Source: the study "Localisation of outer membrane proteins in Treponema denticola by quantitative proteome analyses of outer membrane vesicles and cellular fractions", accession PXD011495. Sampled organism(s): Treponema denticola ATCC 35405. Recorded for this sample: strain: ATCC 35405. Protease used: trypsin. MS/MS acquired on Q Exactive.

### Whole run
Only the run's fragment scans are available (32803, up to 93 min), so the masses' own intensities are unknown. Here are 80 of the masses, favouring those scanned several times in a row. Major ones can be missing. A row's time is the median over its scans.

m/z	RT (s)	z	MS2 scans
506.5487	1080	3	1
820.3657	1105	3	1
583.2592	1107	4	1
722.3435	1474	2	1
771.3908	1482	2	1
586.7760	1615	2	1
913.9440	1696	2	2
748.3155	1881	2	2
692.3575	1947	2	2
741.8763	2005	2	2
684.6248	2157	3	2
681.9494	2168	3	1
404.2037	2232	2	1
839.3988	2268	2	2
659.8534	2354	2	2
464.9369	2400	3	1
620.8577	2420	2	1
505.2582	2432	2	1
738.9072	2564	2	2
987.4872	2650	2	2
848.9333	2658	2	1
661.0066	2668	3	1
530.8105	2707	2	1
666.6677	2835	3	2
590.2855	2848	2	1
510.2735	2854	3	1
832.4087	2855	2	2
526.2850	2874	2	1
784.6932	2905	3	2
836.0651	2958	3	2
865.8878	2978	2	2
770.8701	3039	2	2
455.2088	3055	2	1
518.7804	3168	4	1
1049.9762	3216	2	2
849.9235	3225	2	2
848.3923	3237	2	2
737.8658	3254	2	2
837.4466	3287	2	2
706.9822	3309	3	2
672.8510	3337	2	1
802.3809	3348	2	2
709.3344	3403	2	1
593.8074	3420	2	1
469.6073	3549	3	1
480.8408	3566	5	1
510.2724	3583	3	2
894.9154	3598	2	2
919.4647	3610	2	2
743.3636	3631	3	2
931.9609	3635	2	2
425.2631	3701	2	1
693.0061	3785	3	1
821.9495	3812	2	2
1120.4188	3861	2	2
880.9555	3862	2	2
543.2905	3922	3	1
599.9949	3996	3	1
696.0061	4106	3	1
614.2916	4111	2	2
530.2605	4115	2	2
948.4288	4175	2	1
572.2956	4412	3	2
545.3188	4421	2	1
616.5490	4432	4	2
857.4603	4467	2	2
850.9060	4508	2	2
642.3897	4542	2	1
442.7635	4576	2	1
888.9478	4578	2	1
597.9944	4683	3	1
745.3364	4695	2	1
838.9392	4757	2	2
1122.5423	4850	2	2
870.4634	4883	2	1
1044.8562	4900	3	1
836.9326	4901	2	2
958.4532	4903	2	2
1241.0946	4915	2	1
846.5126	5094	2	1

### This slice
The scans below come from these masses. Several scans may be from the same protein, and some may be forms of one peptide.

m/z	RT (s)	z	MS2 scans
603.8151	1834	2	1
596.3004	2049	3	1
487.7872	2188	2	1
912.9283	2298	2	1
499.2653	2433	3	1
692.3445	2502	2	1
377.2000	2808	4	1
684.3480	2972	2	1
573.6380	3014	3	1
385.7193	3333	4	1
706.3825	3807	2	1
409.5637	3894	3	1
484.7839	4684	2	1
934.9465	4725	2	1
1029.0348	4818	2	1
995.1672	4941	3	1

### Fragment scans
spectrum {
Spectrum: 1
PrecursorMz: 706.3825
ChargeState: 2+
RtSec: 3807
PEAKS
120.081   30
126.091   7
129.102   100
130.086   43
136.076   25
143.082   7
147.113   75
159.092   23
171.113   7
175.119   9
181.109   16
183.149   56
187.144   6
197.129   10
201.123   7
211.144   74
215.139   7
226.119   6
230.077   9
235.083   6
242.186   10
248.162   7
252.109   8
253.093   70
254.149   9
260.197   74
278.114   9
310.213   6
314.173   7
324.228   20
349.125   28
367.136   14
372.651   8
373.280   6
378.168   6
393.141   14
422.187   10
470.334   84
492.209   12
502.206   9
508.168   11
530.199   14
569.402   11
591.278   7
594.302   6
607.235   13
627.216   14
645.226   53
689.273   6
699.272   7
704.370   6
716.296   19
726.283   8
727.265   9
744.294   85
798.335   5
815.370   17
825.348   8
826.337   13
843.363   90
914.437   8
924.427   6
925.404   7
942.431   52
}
Candidates:
1. HDNYDVVVPIIK [very strong]
From: Lipoprotein (TDE_0754, Q73PP3)
Explained peaks:
y(1) 147.113
y(2) 260.197
y(3) 373.280
y(4) 470.334
y(5) 569.402
b(2) 253.093
b(3) 367.136
b(4) 530.199
b(5) 645.226
b(6) 744.294
b(6)++ 372.651
b(7) 843.363
b(7)++ 422.187
b(8) 942.431
y(1)-H2O 129.102
y(1)-NH3 130.086
y(2)-H2O 242.186
b(2)-H2O 235.083
b(3)-H2O 349.125
b(5)-H2O 627.216
b(6)-H2O 726.283
b(6)-NH3 727.265
b(7)-H2O 825.348
b(7)-NH3 826.337
b(8)-H2O 924.427
b(8)-NH3 925.404
a(4) 502.206
a(6) 716.296
a(7) 815.370
a(8) 914.437
int(PI-CO) 183.149
int(VP) 197.129
int(PI) 211.144
int(DN) 230.077
int(NY) 278.114
int(VPI) 310.213
int(DVV) 314.173
int(PII) 324.228
int(YDV) 378.168
int(DNY) 393.141
int(NYDV) 492.209
int(DNYD) 508.168
immonium Y 136.076

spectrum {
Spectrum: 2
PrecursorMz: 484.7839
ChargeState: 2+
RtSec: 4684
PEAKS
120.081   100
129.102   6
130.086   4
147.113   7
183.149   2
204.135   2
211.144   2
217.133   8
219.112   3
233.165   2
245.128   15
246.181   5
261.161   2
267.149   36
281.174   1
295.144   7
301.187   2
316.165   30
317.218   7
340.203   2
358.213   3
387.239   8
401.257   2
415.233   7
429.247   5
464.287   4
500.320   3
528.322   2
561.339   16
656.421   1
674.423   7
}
Candidates:
1. FFLPFAVK [very strong]
From: Lipoprotein (TDE_0754, Q73PP3)
Explained peaks:
y(1) 147.113
y(2) 246.181
y(3) 317.218
y(4) 464.287
y(5) 561.339
y(5)++ 281.174
y(6) 674.423
b(2) 295.144
y(1)-H2O 129.102
y(1)-NH3 130.086
a(2) 267.149
int(LP-CO) 183.149
int(LP) 211.144
int(PF-CO) 217.133
int(FA) 219.112
int(FL-CO) 233.165
int(PF) 245.128
int(FL) 261.161
int(PFA) 316.165
int(FLP) 358.213
int(PFAV) 415.233
int(LPFA) 429.247
immonium F 120.081

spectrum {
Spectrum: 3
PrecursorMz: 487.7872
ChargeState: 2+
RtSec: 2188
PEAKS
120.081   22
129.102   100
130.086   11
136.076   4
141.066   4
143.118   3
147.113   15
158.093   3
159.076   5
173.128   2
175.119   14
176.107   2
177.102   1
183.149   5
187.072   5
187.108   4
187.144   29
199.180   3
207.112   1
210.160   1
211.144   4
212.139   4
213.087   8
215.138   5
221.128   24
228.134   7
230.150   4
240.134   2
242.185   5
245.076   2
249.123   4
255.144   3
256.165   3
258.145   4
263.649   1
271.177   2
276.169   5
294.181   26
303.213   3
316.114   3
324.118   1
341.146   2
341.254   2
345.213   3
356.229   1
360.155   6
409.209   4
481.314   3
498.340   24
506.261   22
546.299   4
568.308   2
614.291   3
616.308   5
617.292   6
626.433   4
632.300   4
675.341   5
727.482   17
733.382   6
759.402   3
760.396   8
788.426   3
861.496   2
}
Candidates:
1. IKVQPDFK [very strong]
From: Lipoprotein (TDE_0754, Q73PP3)
Explained peaks:
y(1) 147.113
y(2) 294.181
y(3) 409.209
y(4) 506.261
y(6) 733.382
b(2) 242.185
b(3) 341.254
y(1)-H2O 129.102
y(1)-NH3 130.086
y(2)-H2O 276.169
y(5)-H2O 616.308
y(5)-NH3 617.292
int(QPD) 341.146
int(KVQ) 356.229
int(PDF) 360.155
immonium F 120.081

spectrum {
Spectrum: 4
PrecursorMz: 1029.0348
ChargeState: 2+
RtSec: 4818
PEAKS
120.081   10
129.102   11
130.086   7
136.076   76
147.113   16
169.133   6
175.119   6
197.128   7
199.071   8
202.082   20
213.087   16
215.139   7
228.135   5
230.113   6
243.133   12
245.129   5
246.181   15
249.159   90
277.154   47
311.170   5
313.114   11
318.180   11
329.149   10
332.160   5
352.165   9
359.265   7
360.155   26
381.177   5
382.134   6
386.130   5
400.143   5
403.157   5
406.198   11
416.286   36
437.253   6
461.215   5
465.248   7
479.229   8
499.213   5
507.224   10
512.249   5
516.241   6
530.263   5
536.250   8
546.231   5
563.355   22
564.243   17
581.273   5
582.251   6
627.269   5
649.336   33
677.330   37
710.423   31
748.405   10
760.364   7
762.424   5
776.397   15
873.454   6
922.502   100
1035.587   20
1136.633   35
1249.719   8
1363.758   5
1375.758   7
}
Candidates:
1. YLESNSNITLPDFFGLVK [very strong]
From: Membrane protein, putative (TDE_1921, Q73LE4)
Explained peaks:
y(1) 147.113
y(2) 246.181
y(3) 359.265
y(4) 416.286
y(5) 563.355
y(6) 710.423
y(8) 922.502
y(9) 1035.587
y(10) 1136.633
y(11) 1249.719
y(12) 1363.758
b(2) 277.154
b(3) 406.198
y(1)-H2O 129.102
y(1)-NH3 130.086
a(2) 249.159
int(IT-H2O) 197.128
int(SN) 202.082
int(PD) 213.087
int(IT) 215.139
int(NI) 228.135
int(LE) 243.133
int(FGL) 318.180
int(FFG) 352.165
int(PDF) 360.155
int(SNSN) 403.157
int(FFGL) 465.248
int(PDFF) 507.224
int(PDFFG) 564.243
int(PDFFGL) 677.330
immonium F 120.081
immonium Y 136.076

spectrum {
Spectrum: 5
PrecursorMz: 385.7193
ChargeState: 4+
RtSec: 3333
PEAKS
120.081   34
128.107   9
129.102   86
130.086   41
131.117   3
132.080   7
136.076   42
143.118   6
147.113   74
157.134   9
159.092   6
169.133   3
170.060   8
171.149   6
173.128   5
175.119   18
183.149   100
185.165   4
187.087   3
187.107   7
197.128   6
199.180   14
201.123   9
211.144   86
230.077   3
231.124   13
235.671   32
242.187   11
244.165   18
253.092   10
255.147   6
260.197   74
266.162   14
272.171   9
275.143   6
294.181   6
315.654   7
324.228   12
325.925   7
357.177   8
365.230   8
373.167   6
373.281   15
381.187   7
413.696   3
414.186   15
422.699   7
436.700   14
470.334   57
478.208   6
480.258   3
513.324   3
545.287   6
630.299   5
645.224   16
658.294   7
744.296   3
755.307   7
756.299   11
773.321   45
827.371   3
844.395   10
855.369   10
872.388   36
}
Compared with scan 1, the neutral mass is about 128.10 Da heavier. Shared peaks include that scan's y(1), y(2), y(3) and y(4). Moved by the same mass, divided by the ion's charge: that scan's b(2) to 381.187 (b(3) here), b(4) to 658.294 (b(5) here), b(5) to 773.321 (b(6) here), b(6) to 872.388 (b(7) here), b(6)++ to 436.700 (b(7)++ here).
Candidates:
1. KHDNYDVVVPIIK [very strong]
From: Lipoprotein (TDE_0754, Q73PP3)
Explained peaks:
y(1) 147.113
y(2) 260.197
y(3) 373.281
y(4) 470.334
y(4)++ 235.671
b(2) 266.162
b(3) 381.187
b(5) 658.294
b(6) 773.321
b(7) 872.388
b(7)++ 436.700
y(1)-H2O 129.102
y(1)-NH3 130.086
y(2)-H2O 242.187
b(4)-NH3 478.208
b(6)-H2O 755.307
b(6)-NH3 756.299
b(7)-NH3 855.369
a(5) 630.299
a(7) 844.395
int(VP-CO) 169.133
int(PI-CO) 183.149
int(VP) 197.128
int(PI) 211.144
int(DN) 230.077
int(HD) 253.092
int(PII) 324.228
immonium Y 136.076

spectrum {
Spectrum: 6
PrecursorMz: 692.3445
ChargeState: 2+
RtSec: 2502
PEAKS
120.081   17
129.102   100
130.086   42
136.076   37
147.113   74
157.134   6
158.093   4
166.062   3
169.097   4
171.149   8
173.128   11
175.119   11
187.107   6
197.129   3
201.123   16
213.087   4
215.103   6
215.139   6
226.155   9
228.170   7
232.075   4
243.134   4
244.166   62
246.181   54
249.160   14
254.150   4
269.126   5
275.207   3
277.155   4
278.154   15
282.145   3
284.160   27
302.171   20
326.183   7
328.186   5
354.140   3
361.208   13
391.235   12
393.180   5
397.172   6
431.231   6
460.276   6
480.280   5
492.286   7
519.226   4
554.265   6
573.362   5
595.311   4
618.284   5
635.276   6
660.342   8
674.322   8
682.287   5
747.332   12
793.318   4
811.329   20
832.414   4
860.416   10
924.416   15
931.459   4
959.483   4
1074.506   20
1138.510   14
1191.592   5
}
Candidates:
1. KGGM(ox)EYEIVDVK [very strong]
From: Lipoprotein (TDE_0754, Q73PP3)
Explained peaks:
y(1) 147.113
y(2) 246.181
y(3) 361.208
y(4) 460.276
y(5) 573.362
b(5) 519.226
b(6) 682.287
b(7) 811.329
b(8) 924.416
b(10) 1138.510
y(1)-H2O 129.102
y(1)-NH3 130.086
y(2)-H2O 228.170
y(11)-CH4SO 1191.592
b(2)-NH3 169.097
b(4)-CH4SO 326.183
b(6)-CH4SO 618.284
b(7)-CH4SO 747.332
b(7)-H2O 793.318
b(8)-CH4SO 860.416
b(9)-CH4SO 959.483
b(10)-CH4SO 1074.506
precursor-CH4SO++ 660.342
int(IVD) 328.186
immonium Y 136.076

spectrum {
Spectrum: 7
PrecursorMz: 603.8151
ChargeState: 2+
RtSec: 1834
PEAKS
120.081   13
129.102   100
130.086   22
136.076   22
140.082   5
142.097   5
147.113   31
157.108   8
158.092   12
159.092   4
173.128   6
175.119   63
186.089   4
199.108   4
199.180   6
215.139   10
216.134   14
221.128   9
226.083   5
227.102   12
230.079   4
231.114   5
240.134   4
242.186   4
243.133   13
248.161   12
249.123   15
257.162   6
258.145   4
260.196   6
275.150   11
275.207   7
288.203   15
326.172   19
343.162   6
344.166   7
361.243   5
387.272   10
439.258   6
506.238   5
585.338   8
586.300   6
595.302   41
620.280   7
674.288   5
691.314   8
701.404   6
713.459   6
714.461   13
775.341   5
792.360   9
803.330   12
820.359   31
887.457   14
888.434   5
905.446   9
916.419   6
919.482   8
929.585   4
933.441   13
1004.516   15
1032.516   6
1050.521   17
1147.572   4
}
Candidates:
1. RYGENAELVR [very strong]
From: Lipoprotein (TDE_0754, Q73PP3)
Explained peaks:
y(1) 175.119
y(3) 387.272
y(8) 887.457
y(9) 1050.521
b(4) 506.238
b(5) 620.280
b(6) 691.314
b(7) 820.359
b(8) 933.441
b(9) 1032.516
y(1)-H2O 157.108
y(1)-NH3 158.092
y(2)-NH3 257.162
b(6)-NH3 674.288
b(7)-NH3 803.330
b(8)-NH3 916.419
a(7) 792.360
a(8) 905.446
a(9) 1004.516
precursor-NH3++ 595.302
immonium Y 136.076

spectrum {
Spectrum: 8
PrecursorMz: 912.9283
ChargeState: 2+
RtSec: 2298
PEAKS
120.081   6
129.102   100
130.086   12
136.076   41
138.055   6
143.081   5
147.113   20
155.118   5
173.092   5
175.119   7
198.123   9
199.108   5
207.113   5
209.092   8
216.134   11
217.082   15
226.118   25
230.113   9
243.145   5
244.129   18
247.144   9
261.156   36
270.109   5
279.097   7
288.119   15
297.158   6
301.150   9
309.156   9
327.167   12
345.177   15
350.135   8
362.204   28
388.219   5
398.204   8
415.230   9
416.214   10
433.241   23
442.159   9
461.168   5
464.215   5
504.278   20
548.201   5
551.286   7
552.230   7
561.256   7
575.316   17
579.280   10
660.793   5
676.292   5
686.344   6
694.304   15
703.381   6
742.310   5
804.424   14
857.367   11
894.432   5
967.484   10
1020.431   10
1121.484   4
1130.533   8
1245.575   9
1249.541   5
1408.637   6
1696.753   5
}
Candidates: none found

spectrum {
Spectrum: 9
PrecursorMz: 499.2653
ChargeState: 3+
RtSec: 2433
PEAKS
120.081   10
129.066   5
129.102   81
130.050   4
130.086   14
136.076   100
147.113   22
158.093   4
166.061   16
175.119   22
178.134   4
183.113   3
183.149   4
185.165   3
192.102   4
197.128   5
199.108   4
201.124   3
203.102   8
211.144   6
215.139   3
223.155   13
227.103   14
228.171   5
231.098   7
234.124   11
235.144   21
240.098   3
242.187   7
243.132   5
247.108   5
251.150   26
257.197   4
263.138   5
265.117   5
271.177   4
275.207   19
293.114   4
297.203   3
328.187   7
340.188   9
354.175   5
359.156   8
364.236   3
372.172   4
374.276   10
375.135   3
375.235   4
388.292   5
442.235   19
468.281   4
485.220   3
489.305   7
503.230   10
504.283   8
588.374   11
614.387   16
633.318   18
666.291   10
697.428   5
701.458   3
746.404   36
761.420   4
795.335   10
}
Candidates:
1. KGGMEYEIVDVKK [very strong]
From: Lipoprotein (TDE_0754, Q73PP3)
Explained peaks:
y(1) 147.113
y(2) 275.207
y(3) 374.276
y(4) 489.305
y(5) 588.374
y(6) 701.458
b(5) 503.230
b(6) 666.291
b(7) 795.335
y(1)-H2O 129.102
y(1)-NH3 130.086
y(2)-H2O 257.197
b(5)-H2O 485.220
int(IVD) 328.187
int(GGME) 375.135
immonium Y 136.076

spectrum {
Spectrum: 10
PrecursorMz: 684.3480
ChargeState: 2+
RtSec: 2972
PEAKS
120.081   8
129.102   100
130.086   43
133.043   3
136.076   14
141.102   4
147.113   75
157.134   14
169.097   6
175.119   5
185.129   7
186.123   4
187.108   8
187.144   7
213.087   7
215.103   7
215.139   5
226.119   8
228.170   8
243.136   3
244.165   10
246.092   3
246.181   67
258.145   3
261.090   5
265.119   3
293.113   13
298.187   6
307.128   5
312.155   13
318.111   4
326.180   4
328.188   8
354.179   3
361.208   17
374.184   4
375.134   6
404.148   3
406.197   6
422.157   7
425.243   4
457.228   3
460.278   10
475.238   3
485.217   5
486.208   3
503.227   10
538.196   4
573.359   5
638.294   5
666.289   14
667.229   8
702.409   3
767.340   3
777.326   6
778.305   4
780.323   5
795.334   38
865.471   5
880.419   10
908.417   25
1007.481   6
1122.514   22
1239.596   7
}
Relative to scan 6, this peptide measures about 15.99 Da lighter. Shared peaks include that scan's y(1), y(2), y(3), y(4) and y(5). Shifted by that mass: that scan's b(5) to 503.227, b(6) to 666.289, b(7) to 795.334, b(8) to 908.417, b(10) to 1122.514.
Candidates:
1. KGGMEYEIVDVK [very strong]
From: Lipoprotein (TDE_0754, Q73PP3)
Explained peaks:
y(1) 147.113
y(2) 246.181
y(3) 361.208
y(4) 460.278
y(5) 573.359
y(6) 702.409
y(7) 865.471
y(11) 1239.596
b(2) 186.123
b(4) 374.184
b(5) 503.227
b(6) 666.289
b(7) 795.334
b(8) 908.417
b(9) 1007.481
b(10) 1122.514
y(1)-H2O 129.102
y(1)-NH3 130.086
y(2)-H2O 228.170
b(2)-NH3 169.097
b(3)-NH3 226.119
b(5)-H2O 485.217
b(5)-NH3 486.208
b(7)-H2O 777.326
b(7)-NH3 778.305
a(6) 638.294
a(7) 767.340
a(8) 880.419
int(VD-CO) 187.108
int(VD) 215.103
int(GGM) 246.092
int(ME) 261.090
int(EY-CO) 265.119
int(EY) 293.113
int(GME) 318.111
int(IVD) 328.188
int(GGME) 375.134
int(EYE-H2O) 404.148
int(YEI) 406.197
int(EYE) 422.157
int(EIVD) 457.228
immonium Y 136.076

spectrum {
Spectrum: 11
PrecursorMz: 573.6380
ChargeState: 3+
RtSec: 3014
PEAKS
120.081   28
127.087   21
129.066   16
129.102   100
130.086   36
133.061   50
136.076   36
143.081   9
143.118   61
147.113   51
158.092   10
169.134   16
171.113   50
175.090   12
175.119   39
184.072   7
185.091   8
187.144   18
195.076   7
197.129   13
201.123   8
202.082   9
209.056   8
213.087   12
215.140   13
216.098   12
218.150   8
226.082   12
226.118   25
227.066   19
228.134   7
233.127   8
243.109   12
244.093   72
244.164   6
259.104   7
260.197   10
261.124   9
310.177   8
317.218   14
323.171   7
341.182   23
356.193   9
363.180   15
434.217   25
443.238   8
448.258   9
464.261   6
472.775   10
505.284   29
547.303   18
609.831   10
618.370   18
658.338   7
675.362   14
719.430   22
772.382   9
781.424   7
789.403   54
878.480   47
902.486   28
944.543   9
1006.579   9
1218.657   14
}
Candidates: no peptide assigned

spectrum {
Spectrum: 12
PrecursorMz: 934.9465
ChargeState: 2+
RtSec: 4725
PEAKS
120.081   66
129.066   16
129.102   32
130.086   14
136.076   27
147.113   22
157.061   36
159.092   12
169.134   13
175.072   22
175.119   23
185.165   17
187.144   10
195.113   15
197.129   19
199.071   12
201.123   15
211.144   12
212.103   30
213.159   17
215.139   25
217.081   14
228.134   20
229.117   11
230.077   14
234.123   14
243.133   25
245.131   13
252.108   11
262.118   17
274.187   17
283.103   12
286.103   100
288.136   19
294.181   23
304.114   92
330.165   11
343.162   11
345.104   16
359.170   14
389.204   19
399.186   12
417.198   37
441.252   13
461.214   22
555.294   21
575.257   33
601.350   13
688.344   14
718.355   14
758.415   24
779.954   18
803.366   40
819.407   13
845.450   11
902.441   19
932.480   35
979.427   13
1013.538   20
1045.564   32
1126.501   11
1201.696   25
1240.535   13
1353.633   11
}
Candidates:
1. SSEIVLNFC(cam)TYNFFK [very strong]
From: Lipoprotein (TDE_0754, Q73PP3)
Explained peaks:
y(1) 147.113
y(2) 294.181
y(3) 441.252
y(4) 555.294
y(5) 718.355
y(6) 819.407
y(7) 979.427
y(8) 1126.501
y(9) 1240.535
y(10) 1353.633
b(2) 175.072
b(3) 304.114
b(4) 417.198
y(1)-H2O 129.102
y(1)-NH3 130.086
b(2)-H2O 157.061
b(3)-H2O 286.103
b(4)-H2O 399.186
a(4) 389.204
int(IV-CO) 185.165
int(SE-H2O) 199.071
int(IV) 213.159
int(EI-CO) 215.139
int(SE) 217.081
int(LN) 228.134
int(NF-CO) 234.123
int(EI) 243.133
int(NF) 262.118
int(SEI) 330.165
immonium F 120.081
immonium Y 136.076

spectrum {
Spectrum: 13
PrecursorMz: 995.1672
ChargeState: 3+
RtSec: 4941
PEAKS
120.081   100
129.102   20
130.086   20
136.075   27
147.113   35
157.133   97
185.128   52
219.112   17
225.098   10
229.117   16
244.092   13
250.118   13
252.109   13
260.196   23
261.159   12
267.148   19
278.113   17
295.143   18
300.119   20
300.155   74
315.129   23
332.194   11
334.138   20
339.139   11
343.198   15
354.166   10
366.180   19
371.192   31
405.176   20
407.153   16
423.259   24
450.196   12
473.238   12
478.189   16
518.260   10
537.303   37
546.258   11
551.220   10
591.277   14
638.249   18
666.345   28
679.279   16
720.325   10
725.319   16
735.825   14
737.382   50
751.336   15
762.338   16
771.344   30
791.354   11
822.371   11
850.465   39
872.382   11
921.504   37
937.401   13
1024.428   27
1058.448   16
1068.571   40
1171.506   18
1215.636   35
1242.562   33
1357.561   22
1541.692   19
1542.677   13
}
Candidates:
1. AIDAFSDALSHNPSDLLFFALAENYIK via the M+1 peak [very strong]
From: TPR domain protein (TDE_1348, Q73N08)
Explained peaks:
y(1) 147.113
y(2) 260.196
y(3) 423.259
y(4) 537.303
y(5) 666.345
y(6) 737.382
y(7) 850.465
y(8) 921.504
y(9) 1068.571
y(10) 1215.636
b(2) 185.128
b(3) 300.155
b(4) 371.192
b(5) 518.260
b(7) 720.325
b(8) 791.354
b(12) 1242.562
b(15) 1541.692
b(15)++ 771.344
y(1)-H2O 129.102
y(1)-NH3 130.086
b(15)-H2O++ 762.338
a(2) 157.133
a(4) 343.198
int(AF) 219.112
int(SH) 225.098
int(ID) 229.117
int(EN) 244.092
int(NY-CO) 250.118
int(HN) 252.109
int(LF) 261.159
int(FF-CO) 267.148
int(NY) 278.113
int(FF) 295.143
int(PSD) 300.119
int(AEN) 315.129
int(FAL) 332.194
int(DAF) 334.138
int(SHN) 339.139
int(FFA) 366.180
int(ENY) 407.153
int(AENY) 478.189
immonium F 120.081
immonium Y 136.075

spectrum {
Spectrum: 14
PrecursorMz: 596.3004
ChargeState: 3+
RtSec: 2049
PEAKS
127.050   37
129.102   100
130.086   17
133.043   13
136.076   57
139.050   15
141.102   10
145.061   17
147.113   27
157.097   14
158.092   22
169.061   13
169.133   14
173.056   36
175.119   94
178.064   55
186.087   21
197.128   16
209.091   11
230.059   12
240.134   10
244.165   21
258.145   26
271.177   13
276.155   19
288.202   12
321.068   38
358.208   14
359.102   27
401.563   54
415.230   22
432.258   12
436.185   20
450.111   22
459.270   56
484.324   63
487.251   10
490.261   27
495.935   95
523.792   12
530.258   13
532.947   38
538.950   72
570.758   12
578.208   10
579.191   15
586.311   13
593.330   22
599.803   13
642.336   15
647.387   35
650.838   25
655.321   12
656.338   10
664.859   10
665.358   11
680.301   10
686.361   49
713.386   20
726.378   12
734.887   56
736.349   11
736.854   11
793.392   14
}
Candidates:
1. GDEPADRENRYPVLR [very strong]
From: Membrane protein, putative (TDE_1921, Q73LE4)
Explained peaks:
y(1) 175.119
y(2) 288.202
y(4) 484.324
y(5) 647.387
y(7)++ 459.270
y(8)++ 523.792
y(12)+++ 495.935
y(13)+++ 538.950
b(2) 173.056
b(10)++ 570.758
y(1)-NH3 158.092
y(2)-NH3 271.177
y(9)-NH3++ 593.330
y(10)-NH3++ 650.838
y(11)-NH3++ 686.361
y(12)-NH3++ 734.887
a(2) 145.061
immonium Y 136.076

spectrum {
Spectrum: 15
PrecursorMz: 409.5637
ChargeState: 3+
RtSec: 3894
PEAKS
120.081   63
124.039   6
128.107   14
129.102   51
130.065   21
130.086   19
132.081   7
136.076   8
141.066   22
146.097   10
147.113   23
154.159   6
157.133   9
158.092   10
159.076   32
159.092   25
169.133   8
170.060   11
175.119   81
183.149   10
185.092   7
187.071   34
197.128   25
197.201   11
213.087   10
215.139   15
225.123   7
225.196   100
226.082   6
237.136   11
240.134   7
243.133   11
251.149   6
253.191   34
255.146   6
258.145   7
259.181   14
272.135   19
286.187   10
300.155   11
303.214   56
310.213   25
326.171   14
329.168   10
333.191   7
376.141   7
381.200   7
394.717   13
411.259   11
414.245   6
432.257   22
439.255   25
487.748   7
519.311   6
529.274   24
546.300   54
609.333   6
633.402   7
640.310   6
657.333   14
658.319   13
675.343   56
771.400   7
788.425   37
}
Candidates: no reliable match

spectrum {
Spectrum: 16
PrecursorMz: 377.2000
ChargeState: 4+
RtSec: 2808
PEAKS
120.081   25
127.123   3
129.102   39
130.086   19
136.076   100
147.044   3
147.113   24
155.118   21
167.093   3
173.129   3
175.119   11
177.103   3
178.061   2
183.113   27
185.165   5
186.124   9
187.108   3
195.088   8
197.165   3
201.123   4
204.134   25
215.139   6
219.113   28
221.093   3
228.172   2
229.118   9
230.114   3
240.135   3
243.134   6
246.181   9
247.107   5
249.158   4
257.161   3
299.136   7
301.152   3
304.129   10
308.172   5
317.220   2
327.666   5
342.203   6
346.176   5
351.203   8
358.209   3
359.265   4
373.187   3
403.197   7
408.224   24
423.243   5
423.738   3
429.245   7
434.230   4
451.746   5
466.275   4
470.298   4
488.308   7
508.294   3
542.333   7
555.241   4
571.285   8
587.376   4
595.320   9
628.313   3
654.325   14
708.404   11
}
Candidates:
1. YYYLGHLEYKR via the M+1 peak [strong]
From: Lipoprotein (TDE_0754, Q73PP3)
Explained peaks:
y(1) 175.119
y(3) 466.275
y(4) 595.320
y(5) 708.404
y(7)++ 451.746
a(2) 299.136
int(LGH) 308.172
immonium Y 136.076

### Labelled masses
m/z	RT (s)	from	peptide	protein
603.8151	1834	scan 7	RYGENAELVR	Lipoprotein (Q73PP3)
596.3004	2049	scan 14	GDEPADRENRYPVLR	Membrane protein, putative (Q73LE4)
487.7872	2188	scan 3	IKVQPDFK	Lipoprotein (Q73PP3)
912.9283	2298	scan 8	unknown	-
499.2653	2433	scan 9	KGGMEYEIVDVKK	Lipoprotein (Q73PP3)
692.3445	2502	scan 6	KGGM(ox)EYEIVDVK	Lipoprotein (Q73PP3)
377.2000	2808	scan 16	YYYLGHLEYKR via the M+1 peak	Lipoprotein (Q73PP3)
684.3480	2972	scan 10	KGGMEYEIVDVK	Lipoprotein (Q73PP3)
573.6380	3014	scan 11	unknown	-
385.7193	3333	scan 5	KHDNYDVVVPIIK	Lipoprotein (Q73PP3)
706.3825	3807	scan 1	HDNYDVVVPIIK	Lipoprotein (Q73PP3)
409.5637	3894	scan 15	unknown	-
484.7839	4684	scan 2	FFLPFAVK	Lipoprotein (Q73PP3)
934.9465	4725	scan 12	SSEIVLNFC(cam)TYNFFK	Lipoprotein (Q73PP3)
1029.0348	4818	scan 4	YLESNSNITLPDFFGLVK	Membrane protein, putative (Q73LE4)
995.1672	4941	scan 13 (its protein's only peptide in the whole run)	AIDAFSDALSHNPSDLLFFALAENYIK via the M+1 peak	TPR domain protein (Q73N08) (rests on one peptide)

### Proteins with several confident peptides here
- Scans 1, 2, 3, 5, 6, 7, 9, 10, 12 and 16: 9 peptides of Lipoprotein (TDE_0754, Q73PP3). These scans cover residues 110-124, 130-181 and 183-192 of its 201 residues.
- Scans 4 and 14: 2 peptides of Membrane protein, putative (TDE_1921, Q73LE4). These scans cover residues 28-42 and 93-110 of its 136 residues.